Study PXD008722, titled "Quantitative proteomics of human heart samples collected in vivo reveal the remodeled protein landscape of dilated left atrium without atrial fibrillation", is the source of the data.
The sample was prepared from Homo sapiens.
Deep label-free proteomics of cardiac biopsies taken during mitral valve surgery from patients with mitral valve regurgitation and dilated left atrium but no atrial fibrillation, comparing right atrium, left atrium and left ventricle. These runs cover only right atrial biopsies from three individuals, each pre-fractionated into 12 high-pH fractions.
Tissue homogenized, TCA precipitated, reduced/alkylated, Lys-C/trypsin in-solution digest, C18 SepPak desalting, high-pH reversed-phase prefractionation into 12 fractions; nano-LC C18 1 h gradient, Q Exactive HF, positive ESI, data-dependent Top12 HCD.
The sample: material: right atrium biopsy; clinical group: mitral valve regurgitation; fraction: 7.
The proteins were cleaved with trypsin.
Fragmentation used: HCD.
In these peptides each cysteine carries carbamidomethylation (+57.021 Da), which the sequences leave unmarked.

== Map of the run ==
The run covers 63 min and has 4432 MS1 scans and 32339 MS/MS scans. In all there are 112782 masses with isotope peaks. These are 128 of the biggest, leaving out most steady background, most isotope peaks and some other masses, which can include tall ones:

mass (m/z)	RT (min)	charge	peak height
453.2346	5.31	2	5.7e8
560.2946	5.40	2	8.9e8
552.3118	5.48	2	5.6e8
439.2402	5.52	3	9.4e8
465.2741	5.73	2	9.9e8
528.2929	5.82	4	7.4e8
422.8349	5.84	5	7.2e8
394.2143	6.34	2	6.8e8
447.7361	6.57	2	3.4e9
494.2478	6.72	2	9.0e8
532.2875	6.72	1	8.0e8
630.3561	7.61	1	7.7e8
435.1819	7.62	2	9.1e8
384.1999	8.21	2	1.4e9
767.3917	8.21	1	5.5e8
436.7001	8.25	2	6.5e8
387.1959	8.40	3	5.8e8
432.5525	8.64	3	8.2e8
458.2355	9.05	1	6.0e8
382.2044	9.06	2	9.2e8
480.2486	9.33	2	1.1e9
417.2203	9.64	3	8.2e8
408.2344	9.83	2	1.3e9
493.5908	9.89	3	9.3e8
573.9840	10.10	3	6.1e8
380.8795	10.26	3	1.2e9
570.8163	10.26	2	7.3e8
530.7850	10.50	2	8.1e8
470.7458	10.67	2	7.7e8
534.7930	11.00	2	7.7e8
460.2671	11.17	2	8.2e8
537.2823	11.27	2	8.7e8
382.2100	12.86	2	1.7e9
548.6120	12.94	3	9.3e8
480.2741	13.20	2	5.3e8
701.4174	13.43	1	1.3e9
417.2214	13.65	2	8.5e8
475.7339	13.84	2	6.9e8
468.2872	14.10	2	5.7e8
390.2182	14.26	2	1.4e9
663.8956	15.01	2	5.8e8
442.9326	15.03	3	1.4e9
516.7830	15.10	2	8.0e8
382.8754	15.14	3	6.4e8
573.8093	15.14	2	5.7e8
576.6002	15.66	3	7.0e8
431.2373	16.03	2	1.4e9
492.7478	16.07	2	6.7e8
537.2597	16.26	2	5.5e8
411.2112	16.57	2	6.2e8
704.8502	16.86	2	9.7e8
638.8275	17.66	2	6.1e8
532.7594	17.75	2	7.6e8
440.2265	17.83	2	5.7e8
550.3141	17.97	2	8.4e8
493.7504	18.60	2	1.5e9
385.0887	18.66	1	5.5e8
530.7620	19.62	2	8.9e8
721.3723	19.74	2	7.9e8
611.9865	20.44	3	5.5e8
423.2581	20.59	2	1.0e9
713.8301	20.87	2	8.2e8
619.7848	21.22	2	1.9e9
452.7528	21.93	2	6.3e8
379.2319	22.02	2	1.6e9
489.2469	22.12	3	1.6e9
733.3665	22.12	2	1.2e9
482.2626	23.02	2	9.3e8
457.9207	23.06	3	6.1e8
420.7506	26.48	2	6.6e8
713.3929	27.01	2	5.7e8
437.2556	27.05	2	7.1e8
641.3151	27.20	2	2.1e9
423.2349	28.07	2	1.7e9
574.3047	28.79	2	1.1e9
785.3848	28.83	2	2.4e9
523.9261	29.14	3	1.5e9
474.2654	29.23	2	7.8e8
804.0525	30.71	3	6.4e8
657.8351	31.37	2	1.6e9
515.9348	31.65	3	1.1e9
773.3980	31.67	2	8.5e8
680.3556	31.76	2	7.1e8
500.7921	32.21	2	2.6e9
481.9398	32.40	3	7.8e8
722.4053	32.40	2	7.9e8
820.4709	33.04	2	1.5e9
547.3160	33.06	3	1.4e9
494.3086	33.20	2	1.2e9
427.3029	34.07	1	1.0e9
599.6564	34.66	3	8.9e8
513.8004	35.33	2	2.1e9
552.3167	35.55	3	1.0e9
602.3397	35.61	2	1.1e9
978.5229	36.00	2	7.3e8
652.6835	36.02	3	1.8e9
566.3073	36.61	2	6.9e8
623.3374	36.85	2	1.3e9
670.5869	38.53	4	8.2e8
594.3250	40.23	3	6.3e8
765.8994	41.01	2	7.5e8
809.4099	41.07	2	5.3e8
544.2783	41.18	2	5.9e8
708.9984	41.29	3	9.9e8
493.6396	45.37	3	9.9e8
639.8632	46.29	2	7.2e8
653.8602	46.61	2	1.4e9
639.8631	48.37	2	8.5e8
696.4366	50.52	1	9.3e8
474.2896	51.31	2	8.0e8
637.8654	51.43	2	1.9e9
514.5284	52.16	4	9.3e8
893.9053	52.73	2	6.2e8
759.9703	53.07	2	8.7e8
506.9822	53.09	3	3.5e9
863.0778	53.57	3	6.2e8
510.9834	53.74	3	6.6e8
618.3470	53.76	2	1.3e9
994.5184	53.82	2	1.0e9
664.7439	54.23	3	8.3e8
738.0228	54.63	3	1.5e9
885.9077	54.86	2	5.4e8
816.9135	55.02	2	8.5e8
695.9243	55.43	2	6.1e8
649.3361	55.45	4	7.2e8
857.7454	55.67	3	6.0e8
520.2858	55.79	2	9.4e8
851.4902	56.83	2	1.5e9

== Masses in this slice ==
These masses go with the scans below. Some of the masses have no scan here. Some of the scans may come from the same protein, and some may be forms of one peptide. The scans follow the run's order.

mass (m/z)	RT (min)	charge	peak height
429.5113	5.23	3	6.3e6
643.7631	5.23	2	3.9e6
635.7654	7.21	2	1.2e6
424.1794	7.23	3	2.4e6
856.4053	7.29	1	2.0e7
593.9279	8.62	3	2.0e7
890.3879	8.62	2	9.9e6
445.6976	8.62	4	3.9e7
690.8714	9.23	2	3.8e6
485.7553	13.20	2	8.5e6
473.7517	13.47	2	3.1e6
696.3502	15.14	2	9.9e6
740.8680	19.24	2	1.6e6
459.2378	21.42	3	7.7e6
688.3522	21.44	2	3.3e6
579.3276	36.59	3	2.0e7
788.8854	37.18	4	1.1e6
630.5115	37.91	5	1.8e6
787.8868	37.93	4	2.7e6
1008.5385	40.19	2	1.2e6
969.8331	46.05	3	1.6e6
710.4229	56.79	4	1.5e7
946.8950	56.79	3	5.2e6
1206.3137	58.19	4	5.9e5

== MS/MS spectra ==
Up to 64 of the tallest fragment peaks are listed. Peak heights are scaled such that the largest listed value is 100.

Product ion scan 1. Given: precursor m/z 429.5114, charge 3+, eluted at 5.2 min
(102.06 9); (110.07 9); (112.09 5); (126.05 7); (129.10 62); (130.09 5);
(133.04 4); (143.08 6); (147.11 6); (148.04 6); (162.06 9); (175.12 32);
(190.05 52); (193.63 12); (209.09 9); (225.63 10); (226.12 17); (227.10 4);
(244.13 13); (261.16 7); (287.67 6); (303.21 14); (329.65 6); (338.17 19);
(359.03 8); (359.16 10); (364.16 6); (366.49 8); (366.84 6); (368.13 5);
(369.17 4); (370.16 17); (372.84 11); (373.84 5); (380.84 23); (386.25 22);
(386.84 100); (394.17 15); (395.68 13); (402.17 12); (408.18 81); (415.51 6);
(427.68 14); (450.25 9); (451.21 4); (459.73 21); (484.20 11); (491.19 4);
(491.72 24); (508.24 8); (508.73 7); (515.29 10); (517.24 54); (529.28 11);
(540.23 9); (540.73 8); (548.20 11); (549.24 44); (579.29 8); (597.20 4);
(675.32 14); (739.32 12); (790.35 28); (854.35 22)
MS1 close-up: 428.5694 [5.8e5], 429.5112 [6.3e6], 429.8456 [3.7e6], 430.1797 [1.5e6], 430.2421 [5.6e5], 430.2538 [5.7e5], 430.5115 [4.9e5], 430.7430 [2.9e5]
Top hit: [Acetyl]-M[Oxidation]DKDCEM[Oxidation]KR
Conf.: very strong, 99%
What each peak is:
175.12 y1
303.21 y2
450.25 y3
225.63 y3²⁺
579.29 y4
739.32 y5
370.16 y5²⁺
854.35 y6
427.68 y6²⁺
491.72 y7²⁺
549.24 y8²⁺
366.49 y8³⁺
190.05 b1
548.20 b4
386.25 y3-CH4SO
193.63 y3-CH4SO²⁺
515.29 y4-CH4SO
675.32 y5-CH4SO
338.17 y5-CH4SO²⁺
790.35 y6-CH4SO
395.68 y6-CH4SO²⁺
459.73 y7-CH4SO²⁺
517.24 y8-CH4SO²⁺
540.23 y8-H2O²⁺
540.73 y8-NH3²⁺
369.17 b3-CH4SO
484.20 b4-CH4SO
162.06 a1
408.18 precursor-CH4SO³⁺
359.16 internal-DKD
102.06 immonium E
112.09 immonium R-NH3
133.04 immonium C(cam)

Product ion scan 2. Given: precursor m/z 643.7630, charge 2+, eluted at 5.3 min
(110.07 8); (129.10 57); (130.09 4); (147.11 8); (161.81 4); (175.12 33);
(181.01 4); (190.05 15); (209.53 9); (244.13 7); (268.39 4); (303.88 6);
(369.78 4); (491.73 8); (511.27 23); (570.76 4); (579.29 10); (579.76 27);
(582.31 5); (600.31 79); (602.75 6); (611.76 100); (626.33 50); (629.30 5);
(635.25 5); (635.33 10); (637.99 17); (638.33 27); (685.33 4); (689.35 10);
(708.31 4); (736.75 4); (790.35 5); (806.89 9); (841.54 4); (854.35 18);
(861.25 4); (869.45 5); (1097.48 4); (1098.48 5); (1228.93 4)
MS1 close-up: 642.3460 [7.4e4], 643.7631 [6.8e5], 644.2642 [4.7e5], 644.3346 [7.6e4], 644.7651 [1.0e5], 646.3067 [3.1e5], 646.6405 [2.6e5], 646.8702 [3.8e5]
Same neutral mass as scan 1, in a different charge state and at about the same time. Recurring here: that scan's b1, y1, y4, y6 and y7²⁺.
Top hit: [Acetyl]-M[Oxidation]DKDCEM[Oxidation]KR
Conf.: very strong, 99%
What each peak is:
175.12 y1
579.29 y4
854.35 y6
491.73 y7²⁺
1097.48 y8
190.05 b1
790.35 y6-CH4SO
611.76 precursor-CH4SO²⁺
635.25 precursor-NH3²⁺
1098.48 y8 13C

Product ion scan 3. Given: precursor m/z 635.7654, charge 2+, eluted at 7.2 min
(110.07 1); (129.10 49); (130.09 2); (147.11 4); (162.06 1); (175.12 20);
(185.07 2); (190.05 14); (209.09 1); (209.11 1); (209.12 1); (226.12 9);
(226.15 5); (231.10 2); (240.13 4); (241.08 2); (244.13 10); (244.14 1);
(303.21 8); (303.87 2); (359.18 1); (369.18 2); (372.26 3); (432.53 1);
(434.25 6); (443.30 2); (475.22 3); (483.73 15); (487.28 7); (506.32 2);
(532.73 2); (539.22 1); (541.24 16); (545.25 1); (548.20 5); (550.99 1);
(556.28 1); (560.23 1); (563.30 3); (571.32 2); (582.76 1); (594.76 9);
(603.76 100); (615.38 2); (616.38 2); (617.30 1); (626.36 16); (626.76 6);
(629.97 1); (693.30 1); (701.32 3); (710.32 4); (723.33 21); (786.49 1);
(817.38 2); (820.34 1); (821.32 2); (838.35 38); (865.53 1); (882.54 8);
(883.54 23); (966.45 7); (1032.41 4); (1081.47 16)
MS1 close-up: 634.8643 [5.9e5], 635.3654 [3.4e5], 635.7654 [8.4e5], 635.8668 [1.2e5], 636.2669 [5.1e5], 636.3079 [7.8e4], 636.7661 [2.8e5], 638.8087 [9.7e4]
Relative to scan 2, the neutral mass is about 16.00 Da lighter. Recurring here: scan 2's b1 and y1. Moved by the same mass, divided by the ion's charge: scan 2's y4 to 563.30, y6 to 838.35, y7²⁺ to 483.73, y8 to 1081.47.
Top hit: [Acetyl]-M[Oxidation]DKDCEMKR
Conf.: very strong, 99%
What each peak is:
175.12 y1
303.21 y2
434.25 y3
563.30 y4
723.33 y5
838.35 y6
966.45 y7
483.73 y7²⁺
1081.47 y8
541.24 y8²⁺
190.05 b1
548.20 b4
820.34 y6-H2O
821.32 y6-NH3
475.22 y7-NH3²⁺
532.73 y8-NH3²⁺
241.08 b2-CH4SO
369.18 b3-CH4SO
1032.41 b8-CH4SO
162.06 a1
603.76 precursor-CH4SO²⁺
626.76 precursor-H2O²⁺
Probably mixed in: EEKPAVTAAPKK, charge 2, m/z 634.86; its peaks: y1 147.11, y3 372.26, y4 443.30, y6 615.38, y9 882.54

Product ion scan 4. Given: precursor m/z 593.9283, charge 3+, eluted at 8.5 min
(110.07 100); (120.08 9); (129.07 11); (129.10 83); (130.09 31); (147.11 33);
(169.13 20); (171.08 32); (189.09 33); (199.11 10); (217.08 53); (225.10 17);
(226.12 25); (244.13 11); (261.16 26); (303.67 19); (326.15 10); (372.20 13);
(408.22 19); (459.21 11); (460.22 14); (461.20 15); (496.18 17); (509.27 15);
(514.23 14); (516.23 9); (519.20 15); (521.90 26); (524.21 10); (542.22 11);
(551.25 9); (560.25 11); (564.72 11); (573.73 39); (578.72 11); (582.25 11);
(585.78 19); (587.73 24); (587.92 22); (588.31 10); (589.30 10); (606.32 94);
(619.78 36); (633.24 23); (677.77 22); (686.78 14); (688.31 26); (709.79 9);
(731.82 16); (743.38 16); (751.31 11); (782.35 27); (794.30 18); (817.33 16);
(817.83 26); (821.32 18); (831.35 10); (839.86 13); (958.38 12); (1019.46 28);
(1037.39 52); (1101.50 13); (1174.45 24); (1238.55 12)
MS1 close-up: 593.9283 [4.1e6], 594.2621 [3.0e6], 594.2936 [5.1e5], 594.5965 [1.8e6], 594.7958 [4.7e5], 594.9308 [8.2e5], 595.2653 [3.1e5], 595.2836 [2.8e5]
Top hit: TDTSHHDQDHPTFNK
Conf.: very strong, 99%
What each peak is:
147.11 y1
261.16 y2
408.22 y3
509.27 y4
606.32 y5
303.67 y5²⁺
743.38 y6
372.20 y6²⁺
1101.50 y9
551.25 y9²⁺
1238.55 y10
619.78 y10²⁺
688.31 y11²⁺
731.82 y12²⁺
782.35 y13²⁺
521.90 y13³⁺
839.86 y14²⁺
560.25 y14³⁺
217.08 b2
542.22 b5
794.30 b7
1037.39 b9
519.20 b9²⁺
1174.45 b10
587.73 b10²⁺
686.78 b12²⁺
817.33 b14²⁺
129.10 y1-H2O
130.09 y1-NH3
244.13 y2-NH3
588.31 y5-H2O
589.30 y5-NH3
831.35 y14-NH3²⁺
524.21 b5-H2O
578.72 b10-H2O²⁺
677.77 b12-H2O²⁺
751.31 b13-H2O²⁺
189.09 a2
514.23 a5
587.92 precursor-H2O³⁺
199.11 internal-PT
225.10 internal-SH
326.15 internal-TSH
460.22 internal-PTFN
496.18 internal-HDQD
110.07 immonium H
120.08 immonium F
817.83 b14²⁺ 13C

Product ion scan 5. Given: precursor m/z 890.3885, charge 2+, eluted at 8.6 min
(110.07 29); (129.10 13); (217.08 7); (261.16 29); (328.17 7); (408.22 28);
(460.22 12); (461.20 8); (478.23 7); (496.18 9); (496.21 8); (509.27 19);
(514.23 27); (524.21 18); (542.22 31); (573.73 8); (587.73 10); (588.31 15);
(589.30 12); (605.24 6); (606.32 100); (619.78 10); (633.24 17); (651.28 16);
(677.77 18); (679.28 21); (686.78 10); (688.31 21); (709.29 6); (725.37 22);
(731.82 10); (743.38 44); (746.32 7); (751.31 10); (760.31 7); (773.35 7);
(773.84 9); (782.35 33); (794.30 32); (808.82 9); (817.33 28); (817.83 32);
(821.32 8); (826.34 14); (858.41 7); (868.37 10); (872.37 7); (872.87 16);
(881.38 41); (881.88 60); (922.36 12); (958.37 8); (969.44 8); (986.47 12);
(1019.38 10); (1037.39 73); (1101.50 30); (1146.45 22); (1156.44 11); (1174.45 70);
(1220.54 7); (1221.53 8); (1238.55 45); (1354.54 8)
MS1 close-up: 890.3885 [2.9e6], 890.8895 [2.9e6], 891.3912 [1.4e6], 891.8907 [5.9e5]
The same neutral mass as scan 4, in a different charge state and at about the same time. Shared peaks include that scan's y5, y6, y9, y10, y10²⁺, y11²⁺, y12²⁺ and y13²⁺.
Top hit: TDTSHHDQDHPTFNK
Conf.: very strong, 99%
What each peak is:
261.16 y2
408.22 y3
509.27 y4
606.32 y5
743.38 y6
858.41 y7
986.47 y8
1101.50 y9
1238.55 y10
619.78 y10²⁺
688.31 y11²⁺
731.82 y12²⁺
782.35 y13²⁺
217.08 b2
542.22 b5
679.28 b6
794.30 b7
922.36 b8
1037.39 b9
1174.45 b10
587.73 b10²⁺
686.78 b12²⁺
760.31 b13²⁺
817.33 b14²⁺
129.10 y1-H2O
588.31 y5-H2O
589.30 y5-NH3
725.37 y6-H2O
969.44 y8-NH3
1220.54 y10-H2O
1221.53 y10-NH3
773.35 y13-H2O²⁺
773.84 y13-NH3²⁺
524.21 b5-H2O
1019.38 b9-H2O
1156.44 b10-H2O
1354.54 b12-H2O
677.77 b12-H2O²⁺
751.31 b13-H2O²⁺
808.82 b14-NH3²⁺
514.23 a5
651.28 a6
1146.45 a10
881.38 precursor-H2O²⁺
881.88 precursor-NH3²⁺
460.22 internal-PTFN
496.18 internal-HDQD
110.07 immonium H
817.83 b14²⁺ 13C

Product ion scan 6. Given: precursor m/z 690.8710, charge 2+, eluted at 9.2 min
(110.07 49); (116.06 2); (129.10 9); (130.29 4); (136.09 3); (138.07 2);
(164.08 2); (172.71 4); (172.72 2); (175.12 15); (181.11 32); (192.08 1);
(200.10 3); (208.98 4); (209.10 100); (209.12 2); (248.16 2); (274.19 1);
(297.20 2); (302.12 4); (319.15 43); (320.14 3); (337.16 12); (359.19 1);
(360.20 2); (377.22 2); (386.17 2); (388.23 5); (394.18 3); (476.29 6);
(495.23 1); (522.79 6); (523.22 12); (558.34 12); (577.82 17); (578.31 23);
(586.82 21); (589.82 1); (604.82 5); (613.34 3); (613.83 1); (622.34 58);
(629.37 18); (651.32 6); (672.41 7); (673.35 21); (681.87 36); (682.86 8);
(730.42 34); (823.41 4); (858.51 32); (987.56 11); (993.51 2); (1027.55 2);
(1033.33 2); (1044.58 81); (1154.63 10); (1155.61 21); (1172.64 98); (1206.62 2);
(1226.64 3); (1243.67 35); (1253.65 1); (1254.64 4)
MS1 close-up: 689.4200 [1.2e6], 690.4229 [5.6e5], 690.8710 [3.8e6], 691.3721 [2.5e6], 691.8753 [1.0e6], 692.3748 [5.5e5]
Top hit: HAQGEKTAGINVR
Conf.: very strong, 99%
What each peak is:
175.12 y1
274.19 y2
388.23 y3
558.34 y5
629.37 y6
730.42 y7
858.51 y8
987.56 y9
1044.58 y10
522.79 y10²⁺
1172.64 y11
586.82 y11²⁺
1243.67 y12
622.34 y12²⁺
209.10 b2
337.16 b3
394.18 b4
523.22 b5
651.32 b6
823.41 b8
993.51 b10
1206.62 b12
1027.55 y10-NH3
1154.63 y11-H2O
1155.61 y11-NH3
577.82 y11-H2O²⁺
578.31 y11-NH3²⁺
1226.64 y12-NH3
613.34 y12-H2O²⁺
613.83 y12-NH3²⁺
319.15 b3-H2O
320.14 b3-NH3
181.11 a2
495.23 a5
681.87 precursor-H2O²⁺
200.10 internal-AQ
359.19 internal-EKT
386.17 internal-AQGE
110.07 immonium H

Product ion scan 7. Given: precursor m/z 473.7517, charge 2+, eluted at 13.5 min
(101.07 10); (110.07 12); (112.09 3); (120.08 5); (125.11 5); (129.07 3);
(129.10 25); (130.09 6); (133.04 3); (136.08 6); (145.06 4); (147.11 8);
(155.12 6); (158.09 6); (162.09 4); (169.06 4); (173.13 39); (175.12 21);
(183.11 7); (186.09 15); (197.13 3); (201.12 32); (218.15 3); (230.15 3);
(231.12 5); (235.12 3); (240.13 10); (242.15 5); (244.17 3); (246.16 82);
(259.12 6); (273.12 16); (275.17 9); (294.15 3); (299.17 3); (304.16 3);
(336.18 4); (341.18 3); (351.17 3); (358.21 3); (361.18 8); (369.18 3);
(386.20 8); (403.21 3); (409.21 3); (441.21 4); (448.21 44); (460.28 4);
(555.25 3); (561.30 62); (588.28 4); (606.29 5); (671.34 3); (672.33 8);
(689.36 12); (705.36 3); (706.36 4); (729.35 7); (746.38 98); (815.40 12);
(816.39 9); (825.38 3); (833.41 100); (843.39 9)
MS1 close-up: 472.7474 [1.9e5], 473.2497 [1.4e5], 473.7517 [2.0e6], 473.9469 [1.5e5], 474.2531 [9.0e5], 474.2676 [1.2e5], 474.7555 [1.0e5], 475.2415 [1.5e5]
Top hit: LSGQLSDAR
Conf.: very strong, 99%
What each peak is:
175.12 y1
246.16 y2
361.18 y3
448.21 y4
561.30 y5
689.36 y6
746.38 y7
833.41 y8
201.12 b2
386.20 b4
158.09 y1-NH3
671.34 y6-H2O
672.33 y6-NH3
336.18 y6-H2O²⁺
729.35 y7-NH3
815.40 y8-H2O
816.39 y8-NH3
183.11 b2-H2O
240.13 b3-H2O
369.18 b4-NH3
173.13 a2
230.15 a3
358.21 a4
145.06 internal-SG
186.09 internal-GQ
242.15 internal-QL
273.12 internal-SGQ
299.17 internal-GQL
101.07 immonium Q
112.09 immonium R-NH3

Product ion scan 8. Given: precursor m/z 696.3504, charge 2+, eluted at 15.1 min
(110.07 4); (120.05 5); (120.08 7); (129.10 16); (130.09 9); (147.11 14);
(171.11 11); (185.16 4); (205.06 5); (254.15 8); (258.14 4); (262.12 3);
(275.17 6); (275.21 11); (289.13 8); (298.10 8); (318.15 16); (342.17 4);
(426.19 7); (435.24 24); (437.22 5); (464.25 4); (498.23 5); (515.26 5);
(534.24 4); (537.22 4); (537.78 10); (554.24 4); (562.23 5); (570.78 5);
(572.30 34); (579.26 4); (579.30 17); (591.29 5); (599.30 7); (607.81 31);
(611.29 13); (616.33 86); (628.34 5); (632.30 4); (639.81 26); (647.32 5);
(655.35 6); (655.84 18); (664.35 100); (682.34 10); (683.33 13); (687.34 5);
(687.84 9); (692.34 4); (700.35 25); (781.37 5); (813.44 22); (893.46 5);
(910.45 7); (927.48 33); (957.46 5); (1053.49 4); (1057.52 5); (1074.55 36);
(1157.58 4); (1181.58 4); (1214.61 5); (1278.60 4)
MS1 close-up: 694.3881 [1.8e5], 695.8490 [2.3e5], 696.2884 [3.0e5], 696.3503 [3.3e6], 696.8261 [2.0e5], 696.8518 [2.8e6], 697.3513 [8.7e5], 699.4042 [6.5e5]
Top hit: LGM[Oxidation]FNIQHCKK
Conf.: very strong, 99%
What each peak is:
147.11 y1
275.21 y2
435.24 y3
572.30 y4
700.35 y5
813.44 y6
927.48 y7
464.25 y7²⁺
1074.55 y8
537.78 y8²⁺
611.29 y9²⁺
1278.60 y10
639.81 y10²⁺
171.11 b2
318.15 b3
579.26 b5
692.34 b6
957.46 b8
129.10 y1-H2O
130.09 y1-NH3
683.33 y5-NH3
342.17 y5-NH3²⁺
910.45 y7-NH3
1057.52 y8-NH3
1157.58 y9-CH4SO
579.30 y9-CH4SO²⁺
1214.61 y10-CH4SO
607.81 y10-CH4SO²⁺
254.15 b3-CH4SO
515.26 b5-CH4SO
562.23 b5-NH3
628.34 b6-CH4SO
893.46 b8-CH4SO
1053.49 b9-CH4SO
1181.58 b10-CH4SO
664.35 a6
687.34 precursor-H2O²⁺
687.84 precursor-NH3²⁺
205.06 internal-GM[Oxidation]
262.12 internal-FN
289.13 internal-CK
298.10 internal-HC
426.19 internal-HCK
110.07 immonium H
120.08 immonium F

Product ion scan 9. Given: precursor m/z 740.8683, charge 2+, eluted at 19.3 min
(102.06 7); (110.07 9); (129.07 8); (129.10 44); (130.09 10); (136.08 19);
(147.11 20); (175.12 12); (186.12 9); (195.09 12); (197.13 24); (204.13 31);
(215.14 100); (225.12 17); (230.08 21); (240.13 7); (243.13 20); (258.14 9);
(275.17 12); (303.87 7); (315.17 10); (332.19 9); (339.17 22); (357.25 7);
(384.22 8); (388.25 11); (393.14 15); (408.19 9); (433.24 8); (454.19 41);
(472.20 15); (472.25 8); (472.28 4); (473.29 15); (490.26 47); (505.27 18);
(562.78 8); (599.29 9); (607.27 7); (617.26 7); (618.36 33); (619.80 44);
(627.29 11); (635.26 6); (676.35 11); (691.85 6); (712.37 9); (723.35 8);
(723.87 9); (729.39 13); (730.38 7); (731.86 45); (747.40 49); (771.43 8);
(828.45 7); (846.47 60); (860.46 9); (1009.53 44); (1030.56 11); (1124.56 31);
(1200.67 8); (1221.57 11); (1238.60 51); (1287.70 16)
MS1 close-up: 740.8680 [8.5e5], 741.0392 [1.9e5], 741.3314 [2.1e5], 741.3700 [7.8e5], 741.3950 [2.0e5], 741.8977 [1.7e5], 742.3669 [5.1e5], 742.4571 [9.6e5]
Top hit: Q[Deamidated]INDYVEKGTQGK
Conf.: very strong, 99%
What each peak is:
147.11 y1
204.13 y2
332.19 y3
433.24 y4
490.26 y5
618.36 y6
747.40 y7
846.47 y8
1009.53 y9
505.27 y9²⁺
1124.56 y10
562.78 y10²⁺
1238.60 y11
619.80 y11²⁺
676.35 y12²⁺
243.13 b2
472.20 b4
635.26 b5
129.10 y1-H2O
130.09 y1-NH3
186.12 y2-H2O
315.17 y3-NH3
472.25 y5-H2O
729.39 y7-H2O
730.38 y7-NH3
828.45 y8-H2O
1221.57 y11-NH3
225.12 b2-H2O
339.17 b3-H2O
454.19 b4-H2O
617.26 b5-H2O
102.06 a1
215.14 a2
607.27 a5
731.86 precursor-H2O²⁺
230.08 internal-ND
240.13 internal-EK-H2O
258.14 internal-EK
393.14 internal-NDY
136.08 immonium Y

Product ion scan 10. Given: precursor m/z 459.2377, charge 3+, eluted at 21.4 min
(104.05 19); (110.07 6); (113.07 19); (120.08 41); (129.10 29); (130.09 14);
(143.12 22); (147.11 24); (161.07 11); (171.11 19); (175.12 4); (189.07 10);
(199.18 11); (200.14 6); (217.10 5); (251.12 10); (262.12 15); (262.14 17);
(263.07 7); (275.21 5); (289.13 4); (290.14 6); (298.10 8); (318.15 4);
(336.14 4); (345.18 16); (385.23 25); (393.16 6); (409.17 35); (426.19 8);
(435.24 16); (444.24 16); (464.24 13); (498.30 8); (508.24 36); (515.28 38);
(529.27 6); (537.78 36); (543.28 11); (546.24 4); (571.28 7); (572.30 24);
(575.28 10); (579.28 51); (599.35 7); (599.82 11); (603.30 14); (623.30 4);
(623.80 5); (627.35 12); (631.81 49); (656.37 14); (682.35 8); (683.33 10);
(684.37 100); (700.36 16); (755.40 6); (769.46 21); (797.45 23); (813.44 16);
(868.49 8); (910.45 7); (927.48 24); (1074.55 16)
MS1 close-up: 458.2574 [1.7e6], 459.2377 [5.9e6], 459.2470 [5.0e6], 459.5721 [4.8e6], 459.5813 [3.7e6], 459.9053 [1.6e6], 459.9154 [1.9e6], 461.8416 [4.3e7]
Relative to scan 8, the neutral mass is about 15.99 Da lighter. Shared peaks include scan 8's y3, y4, y5, y6, y7, y7²⁺, y8 and y8²⁺. Shifted by that mass, divided by the ion's charge: scan 8's y9²⁺ to 603.30, y10²⁺ to 631.81.
Top hit: LGMFNIQHCKK
Conf.: very strong, 99%
What each peak is:
147.11 y1
275.21 y2
435.24 y3
572.30 y4
700.36 y5
813.44 y6
927.48 y7
464.24 y7²⁺
1074.55 y8
537.78 y8²⁺
603.30 y9²⁺
631.81 y10²⁺
171.11 b2
129.10 y1-H2O
130.09 y1-NH3
683.33 y5-NH3
910.45 y7-NH3
529.27 y8-NH3²⁺
623.30 y10-NH3²⁺
546.24 b5-NH3
143.12 a2
336.14 internal-GMF
393.16 internal-MFN
426.19 internal-HCK
104.05 immonium M
110.07 immonium H
120.08 immonium F
623.80 y10-NH3²⁺ 13C
Probably mixed in: LIRDEGLAVM[Oxidation]DK, charge 3, m/z 459.25; its peaks: y2 262.14, y3 409.17, b4 498.30, y4 508.24, y5 579.28, b5 627.35, b6 684.37, b7 797.45, b8 868.49

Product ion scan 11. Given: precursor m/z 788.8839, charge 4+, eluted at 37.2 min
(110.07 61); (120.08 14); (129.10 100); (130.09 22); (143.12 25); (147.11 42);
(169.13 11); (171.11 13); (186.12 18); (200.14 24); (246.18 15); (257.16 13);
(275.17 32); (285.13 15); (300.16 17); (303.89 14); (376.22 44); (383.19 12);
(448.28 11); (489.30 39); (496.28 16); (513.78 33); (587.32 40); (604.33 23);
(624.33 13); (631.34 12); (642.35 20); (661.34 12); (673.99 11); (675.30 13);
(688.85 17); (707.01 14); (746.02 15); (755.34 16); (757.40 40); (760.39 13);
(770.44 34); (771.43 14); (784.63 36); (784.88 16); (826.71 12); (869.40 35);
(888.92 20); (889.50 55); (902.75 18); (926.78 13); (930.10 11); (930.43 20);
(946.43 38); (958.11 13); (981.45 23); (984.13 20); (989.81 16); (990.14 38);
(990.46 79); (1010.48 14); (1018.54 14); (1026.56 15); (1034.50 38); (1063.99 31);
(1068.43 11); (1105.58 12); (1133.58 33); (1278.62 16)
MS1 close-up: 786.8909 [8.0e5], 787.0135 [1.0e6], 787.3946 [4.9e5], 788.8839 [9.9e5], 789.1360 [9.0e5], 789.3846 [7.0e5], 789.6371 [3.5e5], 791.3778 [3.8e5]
Top hit: GKW[Trp->Kynurenin]ERPFEVKDTEEEDFHVDQVTTVK
Conf.: strong, 85%
Alternatives: none of these (very weak, 15%)
What each peak is:
147.11 y1
246.18 y2
448.28 y4
889.50 y8
1026.56 y9
513.78 y9²⁺
587.32 y10²⁺
888.92 y15²⁺
946.43 y16²⁺
1010.48 y17²⁺
673.99 y17³⁺
707.01 y18³⁺
989.81 y24³⁺
186.12 b2
661.34 b5
1034.50 b8
1133.58 b9
631.34 b10²⁺
688.85 b11²⁺
990.46 b16²⁺
1063.99 b17²⁺
755.34 b18³⁺
826.71 b20³⁺
869.40 b21³⁺
129.10 y1-H2O
130.09 y1-NH3
981.45 b16-H2O²⁺
1105.58 a9
784.63 precursor-NH3⁴⁺
285.13 internal-FH
110.07 immonium H
120.08 immonium F
784.88 precursor-NH3⁴⁺ 13C
990.14 y24³⁺ 13C

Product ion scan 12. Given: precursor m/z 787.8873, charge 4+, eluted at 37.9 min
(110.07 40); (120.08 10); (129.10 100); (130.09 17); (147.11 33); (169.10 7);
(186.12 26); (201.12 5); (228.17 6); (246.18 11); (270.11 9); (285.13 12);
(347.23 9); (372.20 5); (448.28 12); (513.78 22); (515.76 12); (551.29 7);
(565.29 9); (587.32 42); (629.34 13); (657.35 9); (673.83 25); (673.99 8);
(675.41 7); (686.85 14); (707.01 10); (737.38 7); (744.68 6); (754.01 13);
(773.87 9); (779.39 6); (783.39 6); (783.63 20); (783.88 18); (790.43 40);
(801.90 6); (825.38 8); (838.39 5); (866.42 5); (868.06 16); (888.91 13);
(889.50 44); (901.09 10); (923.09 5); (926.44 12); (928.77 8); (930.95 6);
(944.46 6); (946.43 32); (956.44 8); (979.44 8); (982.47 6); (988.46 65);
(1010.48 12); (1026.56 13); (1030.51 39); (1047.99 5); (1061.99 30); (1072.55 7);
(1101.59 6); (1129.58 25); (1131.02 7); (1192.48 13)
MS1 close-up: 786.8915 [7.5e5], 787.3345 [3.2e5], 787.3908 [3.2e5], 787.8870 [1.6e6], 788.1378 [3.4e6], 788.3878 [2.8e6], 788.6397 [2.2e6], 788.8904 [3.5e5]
Compared with scan 11, this peptide measures about 3.99 Da lighter. The peaks in common include that scan's y9, y9²⁺, y10²⁺, y15²⁺, y16²⁺, y17²⁺, y17³⁺ and y18³⁺. Shifted by that mass, divided by the ion's charge: scan 11's b5 to 657.35, b8 to 1030.51, b9 to 1129.58, b10²⁺ to 629.34, b11²⁺ to 686.85.
Top hit: GKWERPFEVKDTEEEDFHVDQVTTVK
Conf.: very strong, 99%
What each peak is:
147.11 y1
246.18 y2
347.23 y3
448.28 y4
675.41 y6
790.43 y7
889.50 y8
1026.56 y9
513.78 y9²⁺
587.32 y10²⁺
773.87 y13²⁺
838.39 y14²⁺
888.91 y15²⁺
946.43 y16²⁺
1010.48 y17²⁺
673.99 y17³⁺
707.01 y18³⁺
926.44 y23³⁺
186.12 b2
372.20 b3
657.35 b5
1030.51 b8
515.76 b8²⁺
1129.58 b9
565.29 b9²⁺
629.34 b10²⁺
686.85 b11²⁺
737.38 b12²⁺
801.90 b13²⁺
866.42 b14²⁺
930.95 b15²⁺
988.46 b16²⁺
1061.99 b17²⁺
754.01 b18³⁺
825.38 b20³⁺
868.06 b21³⁺
901.09 b22³⁺
129.10 y1-H2O
130.09 y1-NH3
228.17 y2-H2O
169.10 b2-NH3
979.44 b16-H2O²⁺
1101.59 a9
783.39 precursor-H2O⁴⁺
783.63 precursor-NH3⁴⁺
201.12 internal-VT
285.13 internal-FH
110.07 immonium H
120.08 immonium F
783.88 precursor-NH3⁴⁺ 13C

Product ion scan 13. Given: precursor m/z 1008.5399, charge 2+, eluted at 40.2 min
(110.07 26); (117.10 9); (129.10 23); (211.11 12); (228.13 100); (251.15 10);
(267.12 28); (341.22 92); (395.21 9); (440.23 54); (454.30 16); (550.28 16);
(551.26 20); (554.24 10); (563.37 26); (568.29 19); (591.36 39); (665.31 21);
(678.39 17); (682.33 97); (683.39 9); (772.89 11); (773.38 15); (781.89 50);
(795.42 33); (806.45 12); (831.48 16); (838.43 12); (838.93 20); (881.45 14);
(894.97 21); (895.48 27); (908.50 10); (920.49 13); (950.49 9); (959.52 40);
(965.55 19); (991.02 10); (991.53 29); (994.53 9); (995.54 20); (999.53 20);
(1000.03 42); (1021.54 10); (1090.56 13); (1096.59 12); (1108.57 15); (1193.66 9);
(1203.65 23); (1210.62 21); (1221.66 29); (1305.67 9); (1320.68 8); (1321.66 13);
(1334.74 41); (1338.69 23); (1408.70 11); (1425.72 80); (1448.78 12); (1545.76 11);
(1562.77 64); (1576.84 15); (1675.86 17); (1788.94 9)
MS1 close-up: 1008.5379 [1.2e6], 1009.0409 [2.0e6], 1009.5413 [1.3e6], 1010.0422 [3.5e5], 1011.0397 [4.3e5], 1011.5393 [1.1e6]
Top hit: unidentified

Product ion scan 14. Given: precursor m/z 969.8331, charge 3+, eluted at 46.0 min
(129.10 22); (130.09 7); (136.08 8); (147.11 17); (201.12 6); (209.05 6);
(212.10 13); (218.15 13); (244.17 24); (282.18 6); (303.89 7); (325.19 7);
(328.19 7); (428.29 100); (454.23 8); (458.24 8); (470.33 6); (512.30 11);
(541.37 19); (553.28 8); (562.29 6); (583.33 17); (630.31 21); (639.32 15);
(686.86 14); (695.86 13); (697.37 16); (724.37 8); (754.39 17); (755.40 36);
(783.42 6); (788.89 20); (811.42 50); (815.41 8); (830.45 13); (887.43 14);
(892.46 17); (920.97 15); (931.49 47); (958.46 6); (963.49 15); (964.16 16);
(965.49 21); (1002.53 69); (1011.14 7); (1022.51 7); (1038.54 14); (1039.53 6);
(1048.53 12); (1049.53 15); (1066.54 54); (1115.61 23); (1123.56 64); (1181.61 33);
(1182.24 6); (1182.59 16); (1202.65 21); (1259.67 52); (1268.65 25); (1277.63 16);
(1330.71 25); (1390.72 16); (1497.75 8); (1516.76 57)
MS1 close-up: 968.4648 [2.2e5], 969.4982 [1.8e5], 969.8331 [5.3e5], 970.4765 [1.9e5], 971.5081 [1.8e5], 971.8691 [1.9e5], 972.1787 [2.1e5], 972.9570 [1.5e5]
Top hit: AVRGQAGGGGPGTGPGLGEAGSLATCELPLAK at M+1
Conf.: very strong, 99%
What each peak is:
147.11 y1
218.15 y2
428.29 y4
541.37 y5
830.45 y7
931.49 y8
1002.53 y9
1115.61 y10
1202.65 y11
1259.67 y12
1330.71 y13
1516.76 y15
892.46 y18²⁺
920.97 y19²⁺
1048.53 y22²⁺
512.30 b5
583.33 b6
697.37 b8
754.39 b9
811.42 b10
965.49 b12
1066.54 b13
1123.56 b14
562.29 b14²⁺
1277.63 b16
639.32 b16²⁺
1390.72 b17
695.86 b17²⁺
724.37 b18²⁺
788.89 b19²⁺
129.10 y1-H2O
130.09 y1-NH3
201.12 y2-NH3
1039.53 y22-H2O²⁺
553.28 b14-H2O²⁺
630.31 b16-H2O²⁺
686.86 b17-H2O²⁺
815.41 b20-H2O²⁺
887.43 b22-H2O²⁺
783.42 a10
1038.54 a13
963.49 precursor-H2O³⁺
212.10 internal-GGP
282.18 internal-PLA
325.19 internal-GPGL
454.23 internal-PGLGE

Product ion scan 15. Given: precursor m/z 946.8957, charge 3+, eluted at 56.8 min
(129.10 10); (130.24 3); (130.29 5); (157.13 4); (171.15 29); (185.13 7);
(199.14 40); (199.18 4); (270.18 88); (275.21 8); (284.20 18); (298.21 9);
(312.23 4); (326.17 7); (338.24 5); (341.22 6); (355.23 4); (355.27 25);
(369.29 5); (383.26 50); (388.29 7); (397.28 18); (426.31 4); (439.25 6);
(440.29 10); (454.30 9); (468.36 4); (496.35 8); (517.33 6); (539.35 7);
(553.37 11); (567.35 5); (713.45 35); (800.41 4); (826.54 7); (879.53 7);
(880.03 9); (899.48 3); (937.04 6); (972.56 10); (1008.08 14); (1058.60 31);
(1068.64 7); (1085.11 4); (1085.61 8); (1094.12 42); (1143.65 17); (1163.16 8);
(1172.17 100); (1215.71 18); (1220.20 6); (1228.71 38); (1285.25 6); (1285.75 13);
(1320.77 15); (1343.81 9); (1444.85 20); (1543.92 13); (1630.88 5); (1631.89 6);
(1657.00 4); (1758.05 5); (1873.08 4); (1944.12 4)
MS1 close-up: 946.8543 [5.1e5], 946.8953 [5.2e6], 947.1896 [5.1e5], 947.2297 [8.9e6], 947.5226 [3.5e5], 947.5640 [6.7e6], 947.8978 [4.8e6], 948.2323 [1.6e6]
Top hit: VVALIGVATAADTLVTKFNQLPVELKK
Conf.: very strong, 99%
What each peak is:
275.21 y2
388.29 y3
517.33 y4
713.45 y6
826.54 y7
1068.64 y9
1215.71 y10
1343.81 y11
1444.85 y12
1543.92 y13
1657.00 y14
1758.05 y15
879.53 y15²⁺
1873.08 y16
937.04 y16²⁺
1944.12 y17
972.56 y17²⁺
1008.08 y18²⁺
1058.60 y19²⁺
1094.12 y20²⁺
1143.65 y21²⁺
1172.17 y22²⁺
1228.71 y23²⁺
1285.25 y24²⁺
1320.77 y25²⁺
199.14 b2
270.18 b3
383.26 b4
496.35 b5
553.37 b6
129.10 y1-H2O
1085.11 y20-H2O²⁺
1085.61 y20-NH3²⁺
1163.16 y22-H2O²⁺
1220.20 y23-NH3²⁺
171.15 a2
355.27 a4
468.36 a5
157.13 internal-AL-CO
185.13 internal-AL
284.20 internal-VAL
298.21 internal-ALI
326.17 internal-PVE
341.22 internal-IGVA
355.23 internal-ALIG
397.28 internal-VALI
439.25 internal-LPVE
567.35 internal-PVELK
880.03 y15²⁺ 13C
1285.75 y24²⁺ 13C

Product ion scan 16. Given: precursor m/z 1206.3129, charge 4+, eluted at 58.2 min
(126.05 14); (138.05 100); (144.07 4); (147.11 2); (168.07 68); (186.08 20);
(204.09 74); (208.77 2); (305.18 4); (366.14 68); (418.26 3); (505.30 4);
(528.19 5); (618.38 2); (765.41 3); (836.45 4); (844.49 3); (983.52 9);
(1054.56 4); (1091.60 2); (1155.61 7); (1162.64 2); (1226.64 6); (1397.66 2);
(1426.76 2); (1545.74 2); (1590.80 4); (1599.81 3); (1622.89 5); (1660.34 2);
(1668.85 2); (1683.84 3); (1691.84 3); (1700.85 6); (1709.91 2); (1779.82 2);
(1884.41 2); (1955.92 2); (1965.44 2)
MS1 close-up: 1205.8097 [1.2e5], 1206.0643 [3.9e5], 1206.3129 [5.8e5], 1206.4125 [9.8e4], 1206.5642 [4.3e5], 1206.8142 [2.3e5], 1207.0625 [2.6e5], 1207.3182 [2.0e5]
Top hit: unknown

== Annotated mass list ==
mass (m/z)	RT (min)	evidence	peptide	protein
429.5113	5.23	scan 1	[Acetyl]-M[Oxidation]DKDCEM[Oxidation]KR	MGMT
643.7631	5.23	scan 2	[Acetyl]-M[Oxidation]DKDCEM[Oxidation]KR	MGMT
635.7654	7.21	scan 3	[Acetyl]-M[Oxidation]DKDCEMKR	MGMT
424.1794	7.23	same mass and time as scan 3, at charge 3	[Acetyl]-M[Oxidation]DKDCEMKR	MGMT
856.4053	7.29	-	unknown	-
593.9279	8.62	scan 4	TDTSHHDQDHPTFNK	SERPINA1
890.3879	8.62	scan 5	TDTSHHDQDHPTFNK	SERPINA1
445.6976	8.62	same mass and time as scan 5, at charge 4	TDTSHHDQDHPTFNK	SERPINA1
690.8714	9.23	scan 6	HAQGEKTAGINVR	CCT4
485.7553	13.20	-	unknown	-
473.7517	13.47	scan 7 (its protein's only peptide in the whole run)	LSGQLSDAR	CUEDC2 (rests on one peptide)
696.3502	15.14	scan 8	LGM[Oxidation]FNIQHCKK	SERPINA1
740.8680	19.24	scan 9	Q[Deamidated]INDYVEKGTQGK	SERPINA1
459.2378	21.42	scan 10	LGMFNIQHCKK	SERPINA1
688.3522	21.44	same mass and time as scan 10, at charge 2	LGMFNIQHCKK	SERPINA1
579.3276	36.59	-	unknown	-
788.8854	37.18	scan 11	GKW[Trp->Kynurenin]ERPFEVKDTEEEDFHVDQVTTVK	SERPINA1
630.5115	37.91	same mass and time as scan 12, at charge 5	GKWERPFEVKDTEEEDFHVDQVTTVK	SERPINA1
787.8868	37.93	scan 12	GKWERPFEVKDTEEEDFHVDQVTTVK	SERPINA1
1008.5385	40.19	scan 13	unknown	-
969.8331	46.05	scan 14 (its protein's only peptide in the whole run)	AVRGQAGGGGPGTGPGLGEAGSLATCELPLAK at M+1	MSRB2 (rests on one peptide)
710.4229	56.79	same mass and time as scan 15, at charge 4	VVALIGVATAADTLVTKFNQLPVELKK	ABHD10
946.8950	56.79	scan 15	VVALIGVATAADTLVTKFNQLPVELKK	ABHD10
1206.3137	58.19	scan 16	unknown	-

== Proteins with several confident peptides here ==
- Scans 4, 5, 8, 9, 10, 11 and 12: 4 peptides of Alpha-1-antitrypsin (SERPINA1, P01009). These scans cover residues 35-49, 180-192, 216-241 and 248-258 of its 418 residues.